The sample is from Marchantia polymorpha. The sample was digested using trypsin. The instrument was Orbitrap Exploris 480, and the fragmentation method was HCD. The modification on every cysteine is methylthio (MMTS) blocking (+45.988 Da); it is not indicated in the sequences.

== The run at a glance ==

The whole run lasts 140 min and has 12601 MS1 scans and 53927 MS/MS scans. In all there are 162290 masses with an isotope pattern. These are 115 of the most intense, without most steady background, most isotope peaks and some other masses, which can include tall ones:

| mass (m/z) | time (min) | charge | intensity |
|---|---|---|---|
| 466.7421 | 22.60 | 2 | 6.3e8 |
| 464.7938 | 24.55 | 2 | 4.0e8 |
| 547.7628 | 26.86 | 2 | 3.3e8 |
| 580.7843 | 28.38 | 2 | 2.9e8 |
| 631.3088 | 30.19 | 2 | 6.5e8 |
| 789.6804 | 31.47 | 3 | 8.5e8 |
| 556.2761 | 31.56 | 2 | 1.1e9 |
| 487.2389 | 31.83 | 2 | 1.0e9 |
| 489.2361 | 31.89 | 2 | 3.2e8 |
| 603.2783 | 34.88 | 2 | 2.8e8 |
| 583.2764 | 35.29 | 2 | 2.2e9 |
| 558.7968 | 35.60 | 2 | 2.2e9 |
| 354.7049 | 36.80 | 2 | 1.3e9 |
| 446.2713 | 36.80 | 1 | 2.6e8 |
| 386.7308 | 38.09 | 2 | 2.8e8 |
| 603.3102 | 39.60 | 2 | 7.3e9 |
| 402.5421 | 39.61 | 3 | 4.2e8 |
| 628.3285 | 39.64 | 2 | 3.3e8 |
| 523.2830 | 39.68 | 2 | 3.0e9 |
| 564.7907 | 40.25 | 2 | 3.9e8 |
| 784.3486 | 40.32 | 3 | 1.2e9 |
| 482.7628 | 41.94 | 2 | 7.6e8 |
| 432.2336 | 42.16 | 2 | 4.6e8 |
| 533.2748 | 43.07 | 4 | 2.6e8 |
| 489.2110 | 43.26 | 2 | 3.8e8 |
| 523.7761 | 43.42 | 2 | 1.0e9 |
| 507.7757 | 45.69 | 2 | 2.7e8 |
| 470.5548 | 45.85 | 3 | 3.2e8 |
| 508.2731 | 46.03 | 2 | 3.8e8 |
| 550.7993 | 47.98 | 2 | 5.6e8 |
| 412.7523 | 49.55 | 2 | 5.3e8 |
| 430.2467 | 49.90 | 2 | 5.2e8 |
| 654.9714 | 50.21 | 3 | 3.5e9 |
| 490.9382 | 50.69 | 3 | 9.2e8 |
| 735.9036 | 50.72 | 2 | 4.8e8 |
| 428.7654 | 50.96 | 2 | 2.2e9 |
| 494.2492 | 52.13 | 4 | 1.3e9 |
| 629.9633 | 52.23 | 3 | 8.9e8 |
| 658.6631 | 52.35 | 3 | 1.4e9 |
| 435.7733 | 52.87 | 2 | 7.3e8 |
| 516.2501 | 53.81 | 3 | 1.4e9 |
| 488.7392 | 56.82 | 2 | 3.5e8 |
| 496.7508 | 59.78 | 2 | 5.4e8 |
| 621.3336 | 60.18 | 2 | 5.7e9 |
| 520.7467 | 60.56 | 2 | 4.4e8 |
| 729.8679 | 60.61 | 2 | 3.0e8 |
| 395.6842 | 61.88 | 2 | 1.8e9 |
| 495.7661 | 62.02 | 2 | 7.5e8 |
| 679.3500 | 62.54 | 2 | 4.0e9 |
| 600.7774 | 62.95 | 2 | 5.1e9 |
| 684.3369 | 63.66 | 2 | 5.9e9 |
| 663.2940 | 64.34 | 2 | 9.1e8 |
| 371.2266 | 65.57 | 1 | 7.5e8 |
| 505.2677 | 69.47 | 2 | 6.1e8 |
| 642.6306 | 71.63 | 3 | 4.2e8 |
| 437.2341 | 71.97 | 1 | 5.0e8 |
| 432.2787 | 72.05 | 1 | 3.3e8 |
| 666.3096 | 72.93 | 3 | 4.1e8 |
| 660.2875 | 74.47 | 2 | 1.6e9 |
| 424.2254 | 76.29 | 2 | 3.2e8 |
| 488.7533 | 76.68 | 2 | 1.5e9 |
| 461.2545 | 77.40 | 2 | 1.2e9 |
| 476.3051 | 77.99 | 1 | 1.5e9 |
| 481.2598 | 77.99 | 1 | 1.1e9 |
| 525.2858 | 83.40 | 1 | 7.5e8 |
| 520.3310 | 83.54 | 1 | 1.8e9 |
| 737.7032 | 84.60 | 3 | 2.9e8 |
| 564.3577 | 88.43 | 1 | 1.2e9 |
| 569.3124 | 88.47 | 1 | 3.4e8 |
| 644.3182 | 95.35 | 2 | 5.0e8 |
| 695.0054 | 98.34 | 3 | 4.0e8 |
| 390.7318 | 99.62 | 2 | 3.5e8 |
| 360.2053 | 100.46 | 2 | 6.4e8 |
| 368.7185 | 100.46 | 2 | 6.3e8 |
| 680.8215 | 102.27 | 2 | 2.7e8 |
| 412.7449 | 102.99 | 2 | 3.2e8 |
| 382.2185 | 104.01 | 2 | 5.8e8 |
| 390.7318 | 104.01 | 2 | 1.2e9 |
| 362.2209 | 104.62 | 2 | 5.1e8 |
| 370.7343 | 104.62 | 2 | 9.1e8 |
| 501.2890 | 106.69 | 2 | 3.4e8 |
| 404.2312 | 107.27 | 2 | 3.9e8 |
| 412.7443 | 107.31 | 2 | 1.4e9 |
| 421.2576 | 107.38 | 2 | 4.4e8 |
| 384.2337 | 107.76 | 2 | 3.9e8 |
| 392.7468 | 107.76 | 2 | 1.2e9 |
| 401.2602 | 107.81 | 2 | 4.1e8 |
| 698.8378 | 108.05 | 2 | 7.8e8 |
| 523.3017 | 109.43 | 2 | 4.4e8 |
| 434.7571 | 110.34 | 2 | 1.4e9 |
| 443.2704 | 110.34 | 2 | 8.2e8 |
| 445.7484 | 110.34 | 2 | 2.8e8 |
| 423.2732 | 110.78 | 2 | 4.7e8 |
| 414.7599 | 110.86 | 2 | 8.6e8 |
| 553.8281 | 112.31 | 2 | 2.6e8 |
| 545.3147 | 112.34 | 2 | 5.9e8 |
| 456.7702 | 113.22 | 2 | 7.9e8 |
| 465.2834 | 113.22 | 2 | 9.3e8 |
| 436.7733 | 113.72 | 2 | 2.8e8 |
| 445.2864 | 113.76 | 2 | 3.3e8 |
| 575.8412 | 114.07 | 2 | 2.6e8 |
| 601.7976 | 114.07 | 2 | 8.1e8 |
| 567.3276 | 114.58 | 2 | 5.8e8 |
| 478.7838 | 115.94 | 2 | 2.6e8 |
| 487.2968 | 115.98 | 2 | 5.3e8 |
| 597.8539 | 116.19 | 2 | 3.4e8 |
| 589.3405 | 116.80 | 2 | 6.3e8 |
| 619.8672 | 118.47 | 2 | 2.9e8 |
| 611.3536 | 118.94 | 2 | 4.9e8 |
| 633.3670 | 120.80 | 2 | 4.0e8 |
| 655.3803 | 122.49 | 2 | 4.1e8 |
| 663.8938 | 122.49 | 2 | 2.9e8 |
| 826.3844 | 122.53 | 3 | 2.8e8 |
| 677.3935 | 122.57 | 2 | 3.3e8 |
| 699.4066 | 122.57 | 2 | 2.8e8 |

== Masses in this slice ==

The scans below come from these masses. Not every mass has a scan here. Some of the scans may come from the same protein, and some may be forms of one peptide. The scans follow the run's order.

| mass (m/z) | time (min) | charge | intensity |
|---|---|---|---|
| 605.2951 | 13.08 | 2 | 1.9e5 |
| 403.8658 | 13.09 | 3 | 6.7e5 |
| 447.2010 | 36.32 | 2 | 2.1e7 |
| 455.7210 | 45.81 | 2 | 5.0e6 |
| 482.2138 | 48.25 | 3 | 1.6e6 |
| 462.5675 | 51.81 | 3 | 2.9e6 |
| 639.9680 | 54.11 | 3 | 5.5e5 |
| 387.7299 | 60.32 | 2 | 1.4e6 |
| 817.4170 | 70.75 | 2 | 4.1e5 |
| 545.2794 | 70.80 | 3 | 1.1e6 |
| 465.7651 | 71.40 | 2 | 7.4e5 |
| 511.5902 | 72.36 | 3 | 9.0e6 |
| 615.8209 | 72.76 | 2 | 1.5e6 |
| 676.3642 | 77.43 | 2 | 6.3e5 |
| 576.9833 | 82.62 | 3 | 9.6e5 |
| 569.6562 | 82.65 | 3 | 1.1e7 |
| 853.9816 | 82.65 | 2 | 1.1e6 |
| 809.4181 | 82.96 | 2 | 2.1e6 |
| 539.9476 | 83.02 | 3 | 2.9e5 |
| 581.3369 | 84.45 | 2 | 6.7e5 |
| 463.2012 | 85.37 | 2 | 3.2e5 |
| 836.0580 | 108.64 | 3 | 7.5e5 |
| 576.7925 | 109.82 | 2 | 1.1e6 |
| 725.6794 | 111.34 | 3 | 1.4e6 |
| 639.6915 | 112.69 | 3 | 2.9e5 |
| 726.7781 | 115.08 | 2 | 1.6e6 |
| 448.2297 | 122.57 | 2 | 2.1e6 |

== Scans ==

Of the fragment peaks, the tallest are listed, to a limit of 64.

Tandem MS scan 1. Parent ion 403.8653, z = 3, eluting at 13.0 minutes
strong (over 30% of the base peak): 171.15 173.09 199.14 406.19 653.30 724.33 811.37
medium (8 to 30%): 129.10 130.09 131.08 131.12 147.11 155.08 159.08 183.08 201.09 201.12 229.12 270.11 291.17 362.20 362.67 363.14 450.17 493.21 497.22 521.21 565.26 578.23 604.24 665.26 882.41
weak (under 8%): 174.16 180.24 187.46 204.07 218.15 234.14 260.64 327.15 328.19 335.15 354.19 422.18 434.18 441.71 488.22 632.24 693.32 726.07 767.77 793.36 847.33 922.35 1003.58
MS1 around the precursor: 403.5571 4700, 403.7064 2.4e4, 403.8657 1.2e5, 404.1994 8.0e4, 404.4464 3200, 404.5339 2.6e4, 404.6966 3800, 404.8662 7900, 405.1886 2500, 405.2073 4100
Proposed sequence: VVEASAN(-17.03)GHAGSK
Est. probability: 0.70
Not ruled out: none in contention
Source protein: Uncharacterized protein (AXG93_399s1250, A0A176WL04), if the peptide is right
Marked peaks:
129.10	y1-18
130.09	y1-17
131.08	internal-AS-28
147.11	y1
159.08	internal-AS
171.15	a2
173.09	y4-17^2
183.08	internal-EA-18
199.14	b2
201.09	internal-EA
201.12	internal-VE-28
229.12	internal-VE
234.14	y2
291.17	y3
327.15	y7^2
328.19	b3
362.20	y4
362.67	y8^2
363.14	internal-AN(-17.03)GH
406.19	y9^2
441.71	y10^2
497.22	y11-18^2
653.30	y7
693.32	b8-18
724.33	y8
793.36	y9-18
811.37	y9
882.41	y10

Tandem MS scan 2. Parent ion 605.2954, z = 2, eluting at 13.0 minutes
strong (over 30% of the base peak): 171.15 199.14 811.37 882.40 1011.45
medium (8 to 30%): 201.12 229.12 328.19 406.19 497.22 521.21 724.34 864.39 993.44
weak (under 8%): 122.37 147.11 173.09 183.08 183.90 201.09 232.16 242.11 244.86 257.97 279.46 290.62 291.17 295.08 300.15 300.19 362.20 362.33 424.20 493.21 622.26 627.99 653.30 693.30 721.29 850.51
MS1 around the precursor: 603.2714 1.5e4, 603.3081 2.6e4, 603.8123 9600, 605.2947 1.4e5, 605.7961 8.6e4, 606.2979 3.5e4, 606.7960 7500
Proposed sequence: VVEASAN(-17.03)GHAGSK
Est. probability: 0.70
Not ruled out: none in contention
Source protein: Uncharacterized protein (AXG93_399s1250, A0A176WL04), if the peptide is right
Marked peaks:
147.11	y1
171.15	a2
173.09	internal-EA-28
183.08	internal-EA-18
199.14	b2
201.09	internal-EA
201.12	internal-VE-28
229.12	internal-VE
291.17	y3
300.15	internal-VEA
300.19	a3
328.19	b3
362.20	y4
406.19	y9^2
497.22	y11-18^2
653.30	y7
724.34	y8
811.37	y9
864.39	y10-18
882.40	y10
993.44	y11-18
1011.45	y11

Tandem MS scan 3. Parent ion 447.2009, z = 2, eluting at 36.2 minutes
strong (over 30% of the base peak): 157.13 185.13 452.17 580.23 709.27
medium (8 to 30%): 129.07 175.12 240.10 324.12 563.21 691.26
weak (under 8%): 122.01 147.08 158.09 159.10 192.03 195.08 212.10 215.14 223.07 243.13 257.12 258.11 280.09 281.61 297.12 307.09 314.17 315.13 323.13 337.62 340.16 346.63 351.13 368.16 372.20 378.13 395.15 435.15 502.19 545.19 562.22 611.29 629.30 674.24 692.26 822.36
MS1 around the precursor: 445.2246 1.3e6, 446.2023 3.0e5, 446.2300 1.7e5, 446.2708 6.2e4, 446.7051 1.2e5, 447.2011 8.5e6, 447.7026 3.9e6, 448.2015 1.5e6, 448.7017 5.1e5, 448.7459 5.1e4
Proposed sequence: ALEQGACR
Est. probability: 0.99
Not ruled out: none in contention
Source protein: Uncharacterized protein (AXG93_399s1250, A0A176WL04)
Marked peaks:
129.07	internal-GA
157.13	a2
158.09	y1-17
175.12	y1
185.13	b2
215.14	internal-LE-28
240.10	internal-EQ-18
243.13	internal-LE
257.12	internal-QGA
258.11	internal-EQ
297.12	internal-EQG-18
307.09	y2-17
314.17	b3
315.13	internal-EQG
324.12	y2
346.63	y6-17^2
378.13	y3-17
395.15	y3
435.15	y4-17
452.17	y4
563.21	y5-17
580.23	y5
691.26	y6-18
709.27	y6
822.36	y7

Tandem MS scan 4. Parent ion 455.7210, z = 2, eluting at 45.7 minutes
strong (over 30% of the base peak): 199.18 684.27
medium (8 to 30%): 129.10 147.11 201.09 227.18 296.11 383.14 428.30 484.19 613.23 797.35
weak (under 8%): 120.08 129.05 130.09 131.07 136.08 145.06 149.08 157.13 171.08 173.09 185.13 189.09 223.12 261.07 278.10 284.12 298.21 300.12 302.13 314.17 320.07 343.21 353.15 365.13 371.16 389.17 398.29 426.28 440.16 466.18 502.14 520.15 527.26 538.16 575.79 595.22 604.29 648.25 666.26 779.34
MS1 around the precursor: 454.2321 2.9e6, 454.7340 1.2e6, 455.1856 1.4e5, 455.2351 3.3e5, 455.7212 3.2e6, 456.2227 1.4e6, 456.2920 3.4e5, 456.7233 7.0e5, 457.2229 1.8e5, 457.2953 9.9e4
Proposed sequence: LIAETSCK
Est. probability: 0.99
Not ruled out: none in contention
Source protein: Uncharacterized protein (AXG93_399s1250, A0A176WL04)
Marked peaks:
129.10	y1-18
130.09	y1-17
147.11	y1
157.13	internal-IA-28
171.08	internal-TS-18
173.09	internal-AE-28
185.13	internal-IA
189.09	internal-TS
199.18	a2
201.09	internal-AE
227.18	b2
278.10	y2-18
284.12	internal-AET-18
296.11	y2
298.21	b3
302.13	internal-AET
314.17	internal-IAE
365.13	y3-18
383.14	y3
389.17	internal-AETS
466.18	y4-18
484.19	y4
595.22	y5-18
613.23	y5
666.26	y6-18
684.27	y6
779.34	y7-18
797.35	y7

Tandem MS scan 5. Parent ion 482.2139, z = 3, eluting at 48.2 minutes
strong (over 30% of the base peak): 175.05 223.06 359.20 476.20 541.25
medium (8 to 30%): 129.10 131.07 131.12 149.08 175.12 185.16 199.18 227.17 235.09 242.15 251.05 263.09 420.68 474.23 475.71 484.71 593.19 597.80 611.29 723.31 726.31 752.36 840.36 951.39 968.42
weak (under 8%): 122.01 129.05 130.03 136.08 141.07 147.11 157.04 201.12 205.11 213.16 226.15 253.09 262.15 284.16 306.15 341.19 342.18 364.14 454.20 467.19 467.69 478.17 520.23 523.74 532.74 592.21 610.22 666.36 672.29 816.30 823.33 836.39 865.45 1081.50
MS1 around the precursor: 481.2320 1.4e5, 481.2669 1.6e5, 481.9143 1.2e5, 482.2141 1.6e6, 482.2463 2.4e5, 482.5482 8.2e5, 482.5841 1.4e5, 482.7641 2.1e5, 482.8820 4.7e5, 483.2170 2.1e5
Proposed sequence: TCLLQNDHDPSR
Est. probability: 0.99
Not ruled out: none in contention
Source protein: Uncharacterized protein (AXG93_399s1250, A0A176WL04)
Marked peaks:
175.12	y1
199.18	internal-LL-28
223.06	a2
227.17	internal-LL
235.09	internal-CL-28
242.15	internal-LQ
251.05	b2
253.09	internal-DH
262.15	y2
263.09	internal-CL
306.15	y5^2
341.19	y3-18
342.18	y3-17
359.20	y3
364.14	b3
420.68	y7^2
474.23	y4
475.71	y8-18^2
476.20	y8-17^2
484.71	y8^2
532.74	y9-17^2
541.25	y9^2
597.80	y10^2
611.29	y5
672.29	y11^2
726.31	y6
823.33	y7-17
840.36	y7
951.39	y8-17
968.42	y8
1081.50	y9

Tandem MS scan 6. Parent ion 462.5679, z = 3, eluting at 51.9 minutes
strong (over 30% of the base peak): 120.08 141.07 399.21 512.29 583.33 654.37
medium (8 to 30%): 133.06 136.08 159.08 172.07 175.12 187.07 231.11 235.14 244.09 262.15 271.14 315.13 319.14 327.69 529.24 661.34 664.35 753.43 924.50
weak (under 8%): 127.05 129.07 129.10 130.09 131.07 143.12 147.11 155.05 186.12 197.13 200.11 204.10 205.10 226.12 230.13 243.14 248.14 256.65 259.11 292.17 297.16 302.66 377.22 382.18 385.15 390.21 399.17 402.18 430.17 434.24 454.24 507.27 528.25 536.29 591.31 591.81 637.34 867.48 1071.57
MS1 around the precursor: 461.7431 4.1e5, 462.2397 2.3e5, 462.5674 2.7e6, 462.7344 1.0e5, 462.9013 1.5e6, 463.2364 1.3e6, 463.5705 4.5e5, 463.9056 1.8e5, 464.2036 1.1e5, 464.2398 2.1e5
Proposed sequence: ADQFGNVAALHSR
Est. probability: 0.99
Not ruled out: none in contention
Source protein: Uncharacterized protein (AXG93_399s1250, A0A176WL04)
Marked peaks:
120.08	imm(F)
159.08	a2
172.07	internal-GN
175.12	y1
187.07	b2
200.11	y3^2
205.10	internal-FG
244.09	internal-DQ
248.14	y4-17^2
256.65	y4^2
262.15	y2
271.14	internal-GNV
292.17	y5^2
315.13	b3
319.14	internal-FGN
327.69	y6^2
377.22	y7^2
382.18	y3-17
399.21	y3
434.24	y8^2
454.24	y9-17^2
512.29	y4
536.29	y10^2
583.33	y5
591.31	y11-18^2
591.81	y11-17^2
637.34	y6-17
654.37	y6
753.43	y7
867.48	y8
924.50	y9
1071.57	y10

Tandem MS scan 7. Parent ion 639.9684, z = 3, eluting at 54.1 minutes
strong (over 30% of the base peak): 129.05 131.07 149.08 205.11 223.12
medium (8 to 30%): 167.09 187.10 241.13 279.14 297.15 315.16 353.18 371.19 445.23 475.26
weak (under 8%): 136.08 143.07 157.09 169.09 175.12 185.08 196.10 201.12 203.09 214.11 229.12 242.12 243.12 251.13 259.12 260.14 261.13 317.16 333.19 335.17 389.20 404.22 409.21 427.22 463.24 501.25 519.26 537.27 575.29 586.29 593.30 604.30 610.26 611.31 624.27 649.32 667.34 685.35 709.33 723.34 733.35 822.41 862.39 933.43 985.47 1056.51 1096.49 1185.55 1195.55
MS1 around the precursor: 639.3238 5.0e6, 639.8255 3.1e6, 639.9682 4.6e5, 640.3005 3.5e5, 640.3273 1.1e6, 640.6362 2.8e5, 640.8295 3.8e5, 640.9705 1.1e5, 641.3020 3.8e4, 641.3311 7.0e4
Proposed sequence: LDGNSHVVYAEEEAAGTR
Est. probability: 0.90
Not ruled out: none in contention
Source protein: Uncharacterized protein (AXG93_399s1250, A0A176WL04)
Marked peaks:
136.08	imm(Y)
175.12	y1
201.12	a2
229.12	b2
333.19	y3
404.22	y4
475.26	y5
586.29	y6-18
604.30	y6
624.27	b6
723.34	b7
733.35	y7
822.41	b8
862.39	y8
933.43	y9
985.47	b9
1056.51	b10
1096.49	y10
1185.55	b11
1195.55	y11

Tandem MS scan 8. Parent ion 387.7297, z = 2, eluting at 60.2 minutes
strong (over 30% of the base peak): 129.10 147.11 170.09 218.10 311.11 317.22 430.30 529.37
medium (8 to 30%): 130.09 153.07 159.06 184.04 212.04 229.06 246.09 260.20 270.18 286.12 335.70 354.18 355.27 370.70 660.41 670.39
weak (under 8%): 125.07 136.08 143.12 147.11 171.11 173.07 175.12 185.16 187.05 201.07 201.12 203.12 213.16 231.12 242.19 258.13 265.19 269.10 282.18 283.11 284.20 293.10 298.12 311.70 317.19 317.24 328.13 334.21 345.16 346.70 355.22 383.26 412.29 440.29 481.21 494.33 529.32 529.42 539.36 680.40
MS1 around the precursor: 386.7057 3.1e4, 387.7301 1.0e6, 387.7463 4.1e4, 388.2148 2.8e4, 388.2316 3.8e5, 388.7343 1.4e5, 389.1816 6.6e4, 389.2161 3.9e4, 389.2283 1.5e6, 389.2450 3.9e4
Proposed sequence: NMVLGLK
Est. probability: 0.99
Not ruled out: none in contention
Source protein: Uncharacterized protein (AXG93_399s1250, A0A176WL04)
Marked peaks:
129.10	y1-18
130.09	y1-17
143.12	internal-LG-28
147.11	y1
171.11	internal-LG
185.16	internal-VL-28
203.12	internal-MV-28
213.16	internal-VL
218.10	a2
229.06	b2-17
231.12	internal-MV
242.19	y2-18
246.09	b2
260.20	y2
265.19	y5^2
270.18	internal-VLG
284.20	internal-LGL
317.22	y3
328.13	b3-17
345.16	b3
383.26	internal-VLGL
412.29	y4-18
430.30	y4
529.37	y5
660.41	y6

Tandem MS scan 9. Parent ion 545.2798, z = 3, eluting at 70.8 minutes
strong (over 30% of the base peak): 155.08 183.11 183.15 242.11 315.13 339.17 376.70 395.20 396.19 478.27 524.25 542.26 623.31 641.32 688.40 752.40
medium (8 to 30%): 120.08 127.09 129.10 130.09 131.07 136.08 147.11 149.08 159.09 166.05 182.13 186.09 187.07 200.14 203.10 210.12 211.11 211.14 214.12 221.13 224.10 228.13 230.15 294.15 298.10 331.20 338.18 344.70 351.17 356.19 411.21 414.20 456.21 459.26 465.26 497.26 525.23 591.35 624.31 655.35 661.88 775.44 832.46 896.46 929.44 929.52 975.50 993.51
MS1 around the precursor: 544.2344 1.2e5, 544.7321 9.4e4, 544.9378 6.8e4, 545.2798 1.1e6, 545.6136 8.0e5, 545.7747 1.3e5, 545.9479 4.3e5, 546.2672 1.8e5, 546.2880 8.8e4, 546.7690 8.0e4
Proposed sequence: QVQGEVPGSPIFTM(+15.99)K
Est. probability: 0.99
Not ruled out: none in contention
Source protein: Uncharacterized protein (AXG93_399s1250, A0A176WL04)
Marked peaks:
120.08	imm(F)
127.09	internal-PG-28
129.10	y1-18
130.09	y1-17
147.11	y1
155.08	internal-PG
183.15	internal-PI-28
186.09	internal-QG
187.07	internal-GE
200.14	a2
210.12	b2-18
211.11	b2-17
211.14	internal-PI
224.10	internal-PGS-18
228.13	b2
230.15	y2-64
242.11	internal-PGS
294.15	y2
315.13	internal-QGE
331.20	y3-64
338.18	b3-18
339.17	b3-17
344.70	y6-64^2
356.19	b3
376.70	y6^2
395.20	y3
396.19	b4-17
411.21	y7-18^2
414.20	internal-VQGE
459.26	internal-PIFT
465.26	y9-64^2
478.27	y4-64
497.26	y9^2
524.25	b5-18
525.23	b5-17
542.26	b5
591.35	y5-64
623.31	b6-18
641.32	b6
655.35	y5
688.40	y6-64
752.40	y6
775.44	y7-64
832.46	y8-64
896.46	y8
975.50	y9-18
993.51	y9

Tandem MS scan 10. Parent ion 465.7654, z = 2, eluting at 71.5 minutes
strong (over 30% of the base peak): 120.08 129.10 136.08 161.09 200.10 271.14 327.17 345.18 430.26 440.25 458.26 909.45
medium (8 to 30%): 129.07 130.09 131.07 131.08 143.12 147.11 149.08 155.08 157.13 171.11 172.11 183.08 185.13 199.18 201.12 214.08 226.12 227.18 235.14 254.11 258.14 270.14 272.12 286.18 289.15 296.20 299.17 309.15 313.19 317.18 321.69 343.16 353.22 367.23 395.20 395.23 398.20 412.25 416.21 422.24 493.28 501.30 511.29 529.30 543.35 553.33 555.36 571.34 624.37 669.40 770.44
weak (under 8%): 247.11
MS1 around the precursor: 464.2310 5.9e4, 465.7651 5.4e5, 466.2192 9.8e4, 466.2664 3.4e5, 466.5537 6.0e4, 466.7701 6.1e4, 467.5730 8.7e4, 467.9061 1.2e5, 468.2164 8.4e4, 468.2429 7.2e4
Proposed sequence: IGSSIIAQAA
Est. probability: 0.99
Not ruled out: none in contention
Source protein: Uncharacterized protein (AXG93_399s1250, A0A176WL04)
Marked peaks:
143.12	a2
161.09	y2
171.11	b2
258.14	b3
271.14	y3-18
272.12	y3-17
289.15	y3
313.19	internal-IAQ
317.18	a4
327.17	b4-18
343.16	y4-17
345.18	b4
430.26	a5
440.25	b5-18
458.26	b5
543.35	a6
553.33	b6-18
571.34	b6
624.37	b7-18
770.44	b8

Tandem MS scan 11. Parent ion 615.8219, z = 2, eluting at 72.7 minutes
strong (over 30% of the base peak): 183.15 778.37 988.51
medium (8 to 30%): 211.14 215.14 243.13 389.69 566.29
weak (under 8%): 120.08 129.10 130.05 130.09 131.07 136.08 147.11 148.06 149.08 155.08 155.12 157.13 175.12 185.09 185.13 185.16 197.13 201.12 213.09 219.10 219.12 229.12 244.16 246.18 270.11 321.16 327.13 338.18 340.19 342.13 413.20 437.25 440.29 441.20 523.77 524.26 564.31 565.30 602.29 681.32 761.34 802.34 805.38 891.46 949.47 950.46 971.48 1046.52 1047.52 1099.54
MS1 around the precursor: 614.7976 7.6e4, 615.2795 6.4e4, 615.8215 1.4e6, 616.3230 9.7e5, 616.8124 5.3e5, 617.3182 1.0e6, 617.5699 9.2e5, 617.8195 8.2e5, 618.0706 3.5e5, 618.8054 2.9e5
Proposed sequence: LEPIPDEVYR
Est. probability: 0.99
Not ruled out: none in contention
Source protein: Uncharacterized protein (AXG93_399s1250, A0A176WL04)
Marked peaks:
136.08	imm(Y)
175.12	y1
183.15	internal-PI-28
185.09	internal-PD-28
201.12	internal-EV-28
211.14	internal-PI
213.09	internal-PD
215.14	a2
229.12	internal-EV
243.13	b2
321.16	y2-17
338.18	y2
340.19	b3
342.13	internal-PDE
389.69	y6^2
437.25	y3
441.20	internal-PDEV
566.29	y4
681.32	y5
761.34	y6-17
778.37	y6
891.46	y7
971.48	y8-17
988.51	y8
1099.54	y9-18

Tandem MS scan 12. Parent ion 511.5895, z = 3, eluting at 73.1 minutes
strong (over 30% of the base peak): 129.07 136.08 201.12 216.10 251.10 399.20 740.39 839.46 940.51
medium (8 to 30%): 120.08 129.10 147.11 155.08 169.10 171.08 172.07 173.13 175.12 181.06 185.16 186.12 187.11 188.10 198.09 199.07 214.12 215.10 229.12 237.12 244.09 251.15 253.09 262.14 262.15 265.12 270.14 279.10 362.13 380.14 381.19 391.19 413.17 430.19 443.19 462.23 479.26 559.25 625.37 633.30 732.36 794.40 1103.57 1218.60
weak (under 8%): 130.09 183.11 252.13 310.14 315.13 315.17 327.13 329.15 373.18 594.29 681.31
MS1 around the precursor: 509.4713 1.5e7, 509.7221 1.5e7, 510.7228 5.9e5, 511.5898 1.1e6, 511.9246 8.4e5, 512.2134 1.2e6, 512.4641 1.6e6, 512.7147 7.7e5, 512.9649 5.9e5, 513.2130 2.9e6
Proposed sequence: TNVDYTVDLLHDK
Est. probability: 0.99
Not ruled out: none in contention
Source protein: Uncharacterized protein (AXG93_399s1250, A0A176WL04)
Marked peaks:
129.10	y1-18
130.09	y1-17
136.08	imm(Y)
147.11	y1
173.13	internal-TV-28
183.11	internal-TV-18
186.12	internal-NV-28
187.11	internal-VD-28
188.10	a2
198.09	b2-18
199.07	b2-17
201.12	internal-TV
214.12	internal-NV
215.10	internal-VD
216.10	b2
229.12	internal-DL
237.12	internal-YT-28
251.10	internal-DY-28
251.15	internal-LH
253.09	internal-HD
262.14	y2
265.12	internal-YT
279.10	internal-DY
315.17	b3
329.15	internal-NVD
362.13	internal-DYT-18
380.14	internal-DYT
381.19	y3-18
399.20	y3
413.17	b4-17
430.19	b4
479.26	internal-DLLH
625.37	y5
740.39	y6
839.46	y7
940.51	y8
1103.57	y9
1218.60	y10

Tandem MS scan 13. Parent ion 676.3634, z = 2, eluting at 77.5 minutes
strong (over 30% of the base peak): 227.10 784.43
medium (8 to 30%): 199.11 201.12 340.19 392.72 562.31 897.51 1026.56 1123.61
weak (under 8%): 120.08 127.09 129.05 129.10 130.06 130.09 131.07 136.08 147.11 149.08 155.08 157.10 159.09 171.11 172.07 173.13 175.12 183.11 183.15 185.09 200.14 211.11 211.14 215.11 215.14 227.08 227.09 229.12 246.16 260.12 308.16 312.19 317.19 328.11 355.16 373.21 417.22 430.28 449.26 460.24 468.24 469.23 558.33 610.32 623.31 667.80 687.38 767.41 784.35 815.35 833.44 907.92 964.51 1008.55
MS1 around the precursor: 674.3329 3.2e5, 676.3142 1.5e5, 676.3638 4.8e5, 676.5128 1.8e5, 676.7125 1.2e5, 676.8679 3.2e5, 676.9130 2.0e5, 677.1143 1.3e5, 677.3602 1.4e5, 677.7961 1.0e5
Proposed sequence: EVPELPEQLAAR
Est. probability: 0.99
Not ruled out: none in contention
Source protein: Uncharacterized protein (AXG93_399s1250, A0A176WL04)
Marked peaks:
175.12	y1
183.15	internal-LP-28
199.11	internal-PE-28
201.12	a2
211.11	b2-18
211.14	internal-LP
227.10	internal-PE
229.12	b2
246.16	y2
308.16	b3-18
317.19	y3
340.19	internal-PEL
355.16	internal-PEQ
392.72	y7^2
430.28	y4
449.26	y8^2
468.24	internal-LPEQ
469.23	internal-ELPE
558.33	y5
562.31	y10^2
687.38	y6
767.41	y7-17
784.43	y7
897.51	y8
1008.55	y9-18
1026.56	y9
1123.61	y10

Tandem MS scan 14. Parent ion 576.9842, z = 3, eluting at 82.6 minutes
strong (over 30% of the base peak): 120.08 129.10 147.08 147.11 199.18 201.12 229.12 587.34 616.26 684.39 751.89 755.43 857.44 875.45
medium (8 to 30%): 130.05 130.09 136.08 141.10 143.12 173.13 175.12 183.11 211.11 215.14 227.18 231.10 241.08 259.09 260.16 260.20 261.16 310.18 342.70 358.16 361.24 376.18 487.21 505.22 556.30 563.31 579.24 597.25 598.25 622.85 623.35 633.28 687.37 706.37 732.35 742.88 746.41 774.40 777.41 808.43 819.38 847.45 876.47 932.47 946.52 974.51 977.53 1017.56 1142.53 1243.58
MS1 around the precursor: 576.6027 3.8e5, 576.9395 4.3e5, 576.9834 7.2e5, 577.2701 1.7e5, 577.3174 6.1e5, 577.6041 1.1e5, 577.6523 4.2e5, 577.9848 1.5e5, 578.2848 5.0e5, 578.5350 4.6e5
Proposed sequence: IIEEGPITVAPPETIK, carrying a sodium ion in place of a proton (+21.982 Da) at an undetermined site
Est. probability: 0.90
Not ruled out: none in contention
Source protein: Uncharacterized protein (AXG93_399s1250, A0A176WL04)
Marked peaks:
129.10	y1-18
130.09	y1-17
147.11	y1
173.13	internal-TV-28
183.11	internal-TV-18
199.18	a2
201.12	internal-TV
215.14	internal-IT
227.18	b2
231.10	internal-ET
260.20	y2
342.70	y6^2
361.24	y3
587.34	y5
684.39	y6
687.37	y13^2
742.88	y14-18^2
751.89	y14^2
755.43	y7
774.40	b7
808.43	y15^2
847.45	a8
857.44	b8-18
875.45	b8
946.52	a9
974.51	b9

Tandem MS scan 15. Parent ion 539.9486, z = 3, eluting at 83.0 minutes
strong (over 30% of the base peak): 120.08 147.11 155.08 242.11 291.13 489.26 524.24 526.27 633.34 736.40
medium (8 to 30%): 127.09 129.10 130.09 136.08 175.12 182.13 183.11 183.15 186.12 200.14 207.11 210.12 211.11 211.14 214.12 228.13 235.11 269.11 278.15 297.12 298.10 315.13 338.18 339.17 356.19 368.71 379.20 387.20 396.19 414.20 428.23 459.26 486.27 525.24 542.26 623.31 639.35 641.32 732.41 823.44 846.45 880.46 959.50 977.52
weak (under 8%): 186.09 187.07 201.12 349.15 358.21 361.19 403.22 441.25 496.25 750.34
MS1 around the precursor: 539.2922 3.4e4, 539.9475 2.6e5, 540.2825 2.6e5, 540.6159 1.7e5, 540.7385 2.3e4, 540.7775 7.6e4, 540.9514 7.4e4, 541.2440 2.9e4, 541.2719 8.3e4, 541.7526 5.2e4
Against scan 9, the neutral mass is about 15.99 Da lighter. Shared peaks include that scan's b2, b3, b5, b6 and y1. Moved by the same mass, divided by the ion's charge: scan 9's y2 to 278.15, y3 to 379.20, y5 to 639.35, y6 to 736.40, y6^2 to 368.71.
Proposed sequence: QVQGEVPGSPIFTMK
Est. probability: 0.99
Not ruled out: none in contention
Source protein: Uncharacterized protein (AXG93_399s1250, A0A176WL04)
Marked peaks:
120.08	imm(F)
127.09	internal-PG-28
129.10	y1-18
130.09	y1-17
147.11	y1
155.08	internal-PG
183.15	internal-PI-28
186.09	internal-QG
187.07	internal-GE
200.14	a2
210.12	b2-18
211.11	b2-17
211.14	internal-PI
228.13	b2
242.11	internal-PGS
278.15	y2
297.12	internal-QGE-18
315.13	internal-QGE
338.18	b3-18
339.17	b3-17
356.19	b3
358.21	internal-PIF
361.19	y3-18
368.71	y6^2
379.20	y3
396.19	b4-17
403.22	y7-18^2
414.20	internal-VQGE
459.26	internal-PIFT
489.26	y9^2
524.24	b5-18
526.27	y4
542.26	b5
623.31	b6-18
639.35	y5
641.32	b6
736.40	y6
823.44	y7
880.46	y8
959.50	y9-18
977.52	y9

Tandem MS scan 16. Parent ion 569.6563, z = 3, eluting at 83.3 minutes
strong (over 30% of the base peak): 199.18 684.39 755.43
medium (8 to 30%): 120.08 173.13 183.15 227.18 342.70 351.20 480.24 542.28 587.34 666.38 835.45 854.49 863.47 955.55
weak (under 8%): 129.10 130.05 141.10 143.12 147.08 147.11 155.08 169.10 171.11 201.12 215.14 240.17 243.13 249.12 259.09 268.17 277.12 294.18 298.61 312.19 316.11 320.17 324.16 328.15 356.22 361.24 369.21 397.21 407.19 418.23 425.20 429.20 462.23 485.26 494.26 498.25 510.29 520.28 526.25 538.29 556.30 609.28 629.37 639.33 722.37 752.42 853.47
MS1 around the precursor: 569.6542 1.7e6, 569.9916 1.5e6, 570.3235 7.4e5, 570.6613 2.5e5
Compared with scan 14, the neutral mass is about 21.98 Da lighter. Shared peaks include that scan's b2, y1, y3, y5, y6, y6^2 and y7. Shifted by that mass: scan 14's b7 to 752.42, b8 to 853.47.
Proposed sequence: IIEEGPITVAPPETIK
Est. probability: 0.99
Not ruled out: none in contention
Source protein: Uncharacterized protein (AXG93_399s1250, A0A176WL04)
Marked peaks:
129.10	y1-18
141.10	internal-AP-28
143.12	internal-VA-28
147.11	y1
155.08	internal-GP
169.10	internal-AP
171.11	internal-VA
173.13	internal-TV-28
199.18	a2
201.12	internal-TV
215.14	internal-IT
227.18	b2
243.13	internal-IE
259.09	internal-EE
268.17	internal-GPI
294.18	internal-PIT-18
312.19	internal-PIT
316.11	internal-EEG
324.16	internal-PPE
328.15	internal-PET
342.70	y6^2
356.22	b3
361.24	y3
369.21	y7-18^2
397.21	internal-EGPI
425.20	internal-PPET
429.20	internal-IEEG
485.26	b4
538.29	internal-PPETI
542.28	b5
587.34	y5
639.33	b6
666.38	y6-18
684.39	y6
752.42	b7
755.43	y7
835.45	b8-18
853.47	b8
854.49	y8
955.55	y9

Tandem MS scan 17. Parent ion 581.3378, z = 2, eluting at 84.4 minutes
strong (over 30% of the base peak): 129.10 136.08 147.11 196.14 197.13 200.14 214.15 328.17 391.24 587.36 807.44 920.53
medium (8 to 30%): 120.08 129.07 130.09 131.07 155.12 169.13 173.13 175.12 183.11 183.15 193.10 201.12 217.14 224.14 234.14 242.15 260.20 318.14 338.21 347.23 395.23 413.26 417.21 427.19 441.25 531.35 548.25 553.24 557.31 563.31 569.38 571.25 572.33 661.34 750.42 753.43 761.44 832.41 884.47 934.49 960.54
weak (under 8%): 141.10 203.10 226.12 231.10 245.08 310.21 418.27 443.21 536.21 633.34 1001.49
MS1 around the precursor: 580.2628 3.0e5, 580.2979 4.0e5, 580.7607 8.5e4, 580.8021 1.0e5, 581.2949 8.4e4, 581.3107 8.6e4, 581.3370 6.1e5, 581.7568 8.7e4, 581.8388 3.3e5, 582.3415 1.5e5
Proposed sequence: QIIGYPVMIK
Est. probability: 0.99
Not ruled out: none in contention
Source protein: Uncharacterized protein (AXG93_399s1250, A0A176WL04)
Marked peaks:
129.10	y1-18
130.09	y1-17
136.08	imm(Y)
147.11	y1
169.13	internal-PV-28
197.13	internal-PV
214.15	a2
224.14	b2-18
242.15	b2
260.20	y2
318.14	internal-GYP
328.17	internal-PVM
338.21	b3-17
391.24	y3
395.23	b4-17
417.21	internal-GYPV
441.25	internal-PVMI
557.31	b5-18
572.33	precursor-18^2
587.36	y5
750.42	y6
753.43	b7-18
807.44	y7
884.47	b8-18
920.53	y8

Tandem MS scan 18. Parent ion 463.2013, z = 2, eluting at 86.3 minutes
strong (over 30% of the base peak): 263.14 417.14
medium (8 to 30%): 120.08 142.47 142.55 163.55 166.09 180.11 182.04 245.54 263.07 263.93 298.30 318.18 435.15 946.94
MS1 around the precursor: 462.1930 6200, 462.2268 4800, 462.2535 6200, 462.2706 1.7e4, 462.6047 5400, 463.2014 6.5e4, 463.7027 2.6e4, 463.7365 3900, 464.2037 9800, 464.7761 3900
Proposed sequence: DM(+15.99)ATVEPF
Est. probability: 0.99
Not ruled out: none in contention
Source protein: Uncharacterized protein (AXG93_399s1250, A0A176WL04)
Marked peaks:
120.08	imm(F)
166.09	y1
263.07	b2
263.14	y2
417.14	b4-18
435.15	b4

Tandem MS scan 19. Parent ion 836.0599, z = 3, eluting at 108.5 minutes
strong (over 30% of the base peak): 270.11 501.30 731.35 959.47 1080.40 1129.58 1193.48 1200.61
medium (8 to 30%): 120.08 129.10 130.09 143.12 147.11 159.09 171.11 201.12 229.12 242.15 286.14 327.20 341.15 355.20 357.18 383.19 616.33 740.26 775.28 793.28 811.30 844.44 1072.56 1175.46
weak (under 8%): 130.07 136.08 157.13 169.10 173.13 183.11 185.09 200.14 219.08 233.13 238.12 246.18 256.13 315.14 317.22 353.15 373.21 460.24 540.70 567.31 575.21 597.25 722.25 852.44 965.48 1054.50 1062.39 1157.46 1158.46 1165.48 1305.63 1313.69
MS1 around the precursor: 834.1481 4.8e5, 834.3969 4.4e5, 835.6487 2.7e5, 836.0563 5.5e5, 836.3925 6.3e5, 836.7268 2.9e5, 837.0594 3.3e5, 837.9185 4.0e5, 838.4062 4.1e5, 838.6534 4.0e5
Proposed sequence: MSEGSTM(+15.99)APGDLIAGLDLDDPSAVK
Est. probability: 0.95
Not ruled out: M(+15.99)SEGSTMAPGDLIAGLDLDDPSAVK, probability 0.05
Source protein: Uncharacterized protein (AXG93_399s1250, A0A176WL04)
Marked peaks (top candidate):
129.10	y1-18
130.09	y1-17
143.12	internal-GL-28
147.11	y1
169.10	internal-AP
171.11	internal-GL
185.09	internal-PS
201.12	internal-DL-28
219.08	b2
229.12	internal-DL
238.12	internal-PSA-18
242.15	y5-18^2
246.18	y2
256.13	internal-PSA
270.11	internal-PGD
286.14	internal-GDL
317.22	y3
341.15	internal-APGD
355.20	internal-PSAV
357.18	y7-18^2
383.19	internal-PGDL
501.30	y5
567.31	internal-PGDLIA
575.21	b6-18
616.33	y6
722.25	b7-18
731.35	y7
740.26	b7
793.28	b8-18
811.30	b8
844.44	y8
959.47	y9
1062.39	b11-18
1072.56	y10
1080.40	b11
1129.58	y11
1165.48	a12
1175.46	b12-18
1193.48	b12
1200.61	y12
1313.69	y13

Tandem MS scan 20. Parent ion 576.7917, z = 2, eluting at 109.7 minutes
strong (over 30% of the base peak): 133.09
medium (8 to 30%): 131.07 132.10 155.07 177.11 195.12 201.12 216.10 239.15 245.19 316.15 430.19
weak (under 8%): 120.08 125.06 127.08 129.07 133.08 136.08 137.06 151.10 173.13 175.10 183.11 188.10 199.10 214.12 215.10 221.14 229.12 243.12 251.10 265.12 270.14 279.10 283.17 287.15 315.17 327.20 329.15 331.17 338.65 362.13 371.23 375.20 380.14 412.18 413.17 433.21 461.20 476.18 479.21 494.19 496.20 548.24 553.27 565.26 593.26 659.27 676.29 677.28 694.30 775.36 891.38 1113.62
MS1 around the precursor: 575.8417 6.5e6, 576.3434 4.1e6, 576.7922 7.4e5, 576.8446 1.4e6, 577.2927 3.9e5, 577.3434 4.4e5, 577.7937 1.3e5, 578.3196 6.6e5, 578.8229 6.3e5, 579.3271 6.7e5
Against scan 12, the neutral mass is about 380.18 Da lighter. Recurring here: that scan's b2, b3 and b4. Shifted by that mass: scan 12's y5 to 245.19 (y2 here).
Proposed sequence: TNVDYTVDLL
Est. probability: 0.99
Not ruled out: none in contention
Source protein: Uncharacterized protein (AXG93_399s1250, A0A176WL04)
Marked peaks:
132.10	y1
136.08	imm(Y)
188.10	a2
216.10	b2
245.19	y2
315.17	b3
316.15	internal-TVD
329.15	internal-NVD
362.13	internal-DYT-18
380.14	internal-DYT
412.18	b4-18
413.17	b4-17
430.19	b4
479.21	internal-VDYT
565.26	a5
593.26	b5
676.29	b6-18
677.28	b6-17
694.30	b6
775.36	b7-18

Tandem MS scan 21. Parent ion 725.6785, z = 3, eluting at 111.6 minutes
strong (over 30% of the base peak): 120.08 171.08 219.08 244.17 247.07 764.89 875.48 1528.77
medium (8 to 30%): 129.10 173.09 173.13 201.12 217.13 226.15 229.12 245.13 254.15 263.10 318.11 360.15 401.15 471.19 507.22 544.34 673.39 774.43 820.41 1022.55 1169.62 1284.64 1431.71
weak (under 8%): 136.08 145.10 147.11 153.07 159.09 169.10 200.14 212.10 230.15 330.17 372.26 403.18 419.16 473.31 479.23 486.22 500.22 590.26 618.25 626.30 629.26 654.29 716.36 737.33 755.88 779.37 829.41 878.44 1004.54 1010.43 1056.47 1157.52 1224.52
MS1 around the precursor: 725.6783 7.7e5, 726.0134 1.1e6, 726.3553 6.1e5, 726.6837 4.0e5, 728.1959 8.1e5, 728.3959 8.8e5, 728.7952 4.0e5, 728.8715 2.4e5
Proposed sequence: DMATVEPFDFFTTEATKPK
Est. probability: 0.99
Not ruled out: none in contention
Source protein: Uncharacterized protein (AXG93_399s1250, A0A176WL04)
Marked peaks:
120.08	imm(F)
129.10	y1-18
145.10	internal-AT-28
147.11	y1
173.09	internal-AT
173.13	internal-TV-28
201.12	internal-TV
217.13	internal-PF-28
219.08	a2
226.15	y2-18
229.12	internal-VE
230.15	internal-TK
244.17	y2
245.13	internal-PF
247.07	b2
263.10	internal-FD
318.11	b3
330.17	internal-TVE
360.15	internal-PFD
372.26	y3
401.15	b4-18
403.18	internal-TTEA
419.16	b4
473.31	y4
500.22	b5-18
507.22	internal-PFDF
544.34	y5
629.26	b6-18
654.29	internal-PFDFF
673.39	y6
716.36	y12^2
755.88	y13-18^2
764.89	y13^2
774.43	y7
820.41	y14-18^2
829.41	y14^2
875.48	y8
1004.54	y9-18
1022.55	y9
1169.62	y10
1284.64	y11
1431.71	y12
1528.77	y13

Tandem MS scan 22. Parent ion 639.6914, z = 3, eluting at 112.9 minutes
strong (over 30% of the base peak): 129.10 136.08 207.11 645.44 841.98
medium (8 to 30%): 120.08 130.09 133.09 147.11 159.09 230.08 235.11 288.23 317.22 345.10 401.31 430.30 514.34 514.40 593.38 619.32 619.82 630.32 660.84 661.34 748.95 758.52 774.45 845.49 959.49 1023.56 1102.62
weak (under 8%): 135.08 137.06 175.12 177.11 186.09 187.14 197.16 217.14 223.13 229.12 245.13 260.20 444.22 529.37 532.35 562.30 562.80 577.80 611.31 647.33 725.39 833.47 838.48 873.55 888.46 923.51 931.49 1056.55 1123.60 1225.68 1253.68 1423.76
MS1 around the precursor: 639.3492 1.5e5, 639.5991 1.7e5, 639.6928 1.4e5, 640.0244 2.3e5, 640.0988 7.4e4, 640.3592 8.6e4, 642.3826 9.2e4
Compared with scan 8, the neutral mass is about 1142.61 Da heavier. The peaks in common include scan 8's y1, y2, y3, y4 and y5.
Proposed sequence: AYGETRPIAIANMVLGLK
Est. probability: 0.99
Not ruled out: none in contention
Source protein: Uncharacterized protein (AXG93_399s1250, A0A176WL04)
Marked peaks:
129.10	y1-18
130.09	y1-17
136.08	imm(Y)
147.11	y1
186.09	internal-AN
207.11	a2
235.11	b2
260.20	y2
317.22	y3
430.30	y4
444.22	internal-GETR
529.37	y5
748.95	y14^2
774.45	y7
833.47	y16-17^2
841.98	y16^2
845.49	y8
888.46	b8
923.51	y17^2
959.49	b9

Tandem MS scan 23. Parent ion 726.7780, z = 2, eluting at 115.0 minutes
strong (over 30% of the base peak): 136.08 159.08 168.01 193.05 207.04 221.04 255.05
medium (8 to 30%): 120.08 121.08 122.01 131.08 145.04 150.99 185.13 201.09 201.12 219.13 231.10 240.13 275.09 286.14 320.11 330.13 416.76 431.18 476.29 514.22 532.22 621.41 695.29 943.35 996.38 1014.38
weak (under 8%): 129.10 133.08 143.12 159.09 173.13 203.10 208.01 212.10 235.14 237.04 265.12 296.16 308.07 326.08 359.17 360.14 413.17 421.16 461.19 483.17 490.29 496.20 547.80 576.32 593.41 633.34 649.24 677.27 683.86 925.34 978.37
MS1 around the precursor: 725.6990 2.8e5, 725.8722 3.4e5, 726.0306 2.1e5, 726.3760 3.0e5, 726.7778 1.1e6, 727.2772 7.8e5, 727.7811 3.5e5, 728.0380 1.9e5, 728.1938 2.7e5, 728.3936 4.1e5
Proposed sequence: ACVYTTEEALASC
Est. probability: 0.99
Not ruled out: none in contention
Source protein: Uncharacterized protein (AXG93_399s1250, A0A176WL04)
Marked peaks:
131.08	internal-AS-28
136.08	imm(Y)
159.08	internal-AS
168.01	y1
185.13	internal-AL
193.05	a2
201.09	internal-EA
203.10	internal-TT
221.04	b2
231.10	internal-TE
237.04	y2-18
255.05	y2
265.12	internal-YT
308.07	y3-18
320.11	b3
326.08	y3
330.13	internal-EEA
360.14	internal-TEE
421.16	y4-18
431.18	internal-TEEA
461.19	internal-TTEE
483.17	b4
925.34	b8-18
943.35	b8
996.38	b9-18
1014.38	b9

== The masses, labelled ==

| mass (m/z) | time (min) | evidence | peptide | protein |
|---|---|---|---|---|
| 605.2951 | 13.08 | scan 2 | VVEASAN(-17.03)GHAGSK (uncertain) | Uncharacterized protein (A0A176WL04), if the peptide is right |
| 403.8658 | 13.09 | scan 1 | VVEASAN(-17.03)GHAGSK (uncertain) | Uncharacterized protein (A0A176WL04), if the peptide is right |
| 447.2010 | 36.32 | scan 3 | ALEQGACR | Uncharacterized protein (A0A176WL04) |
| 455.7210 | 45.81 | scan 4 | LIAETSCK | Uncharacterized protein (A0A176WL04) |
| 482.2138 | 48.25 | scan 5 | TCLLQNDHDPSR | Uncharacterized protein (A0A176WL04) |
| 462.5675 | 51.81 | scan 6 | ADQFGNVAALHSR | Uncharacterized protein (A0A176WL04) |
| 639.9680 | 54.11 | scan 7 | LDGNSHVVYAEEEAAGTR | Uncharacterized protein (A0A176WL04) |
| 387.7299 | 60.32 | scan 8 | NMVLGLK | Uncharacterized protein (A0A176WL04) |
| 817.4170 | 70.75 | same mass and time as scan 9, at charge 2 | QVQGEVPGSPIFTM(+15.99)K | Uncharacterized protein (A0A176WL04) |
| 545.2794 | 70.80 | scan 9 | QVQGEVPGSPIFTM(+15.99)K | Uncharacterized protein (A0A176WL04) |
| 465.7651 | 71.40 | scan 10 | IGSSIIAQAA | Uncharacterized protein (A0A176WL04) |
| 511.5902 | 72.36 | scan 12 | TNVDYTVDLLHDK | Uncharacterized protein (A0A176WL04) |
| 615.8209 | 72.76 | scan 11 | LEPIPDEVYR | Uncharacterized protein (A0A176WL04) |
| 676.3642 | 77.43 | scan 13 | EVPELPEQLAAR | Uncharacterized protein (A0A176WL04) |
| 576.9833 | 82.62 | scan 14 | IIEEGPITVAPPETIK, carrying a sodium ion in place of a proton (+21.982 Da) at an undetermined site | Uncharacterized protein (A0A176WL04) |
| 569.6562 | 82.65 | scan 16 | IIEEGPITVAPPETIK | Uncharacterized protein (A0A176WL04) |
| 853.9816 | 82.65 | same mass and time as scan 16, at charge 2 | IIEEGPITVAPPETIK | Uncharacterized protein (A0A176WL04) |
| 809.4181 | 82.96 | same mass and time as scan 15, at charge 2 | QVQGEVPGSPIFTMK | Uncharacterized protein (A0A176WL04) |
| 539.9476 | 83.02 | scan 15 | QVQGEVPGSPIFTMK | Uncharacterized protein (A0A176WL04) |
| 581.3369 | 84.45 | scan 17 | QIIGYPVMIK | Uncharacterized protein (A0A176WL04) |
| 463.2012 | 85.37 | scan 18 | DM(+15.99)ATVEPF | Uncharacterized protein (A0A176WL04) |
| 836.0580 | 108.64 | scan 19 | MSEGSTM(+15.99)APGDLIAGLDLDDPSAVK (site uncertain) | Uncharacterized protein (A0A176WL04) |
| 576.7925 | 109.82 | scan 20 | TNVDYTVDLL | Uncharacterized protein (A0A176WL04) |
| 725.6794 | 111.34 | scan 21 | DMATVEPFDFFTTEATKPK | Uncharacterized protein (A0A176WL04) |
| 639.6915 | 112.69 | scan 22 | AYGETRPIAIANMVLGLK | Uncharacterized protein (A0A176WL04) |
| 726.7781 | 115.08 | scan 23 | ACVYTTEEALASC | Uncharacterized protein (A0A176WL04) |
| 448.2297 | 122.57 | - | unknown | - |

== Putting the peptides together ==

- Scans 3, 4, 5, 6, 7, 8, 9, 10, 11, 12, 13, 14, 15, 16, 17, 18, 19, 20, 21, 22 and 23: 19 peptides of Uncharacterized protein (AXG93_399s1250, A0A176WL04). These scans cover residues 131-142, 161-170, 190-199, 201-223, 248-262, 276-288, 299-322, 406-424, 484-501, 511-523, 640-657, 664-683 and 725-749 of its 2243 residues. Scans 1 and 2 may belong here too.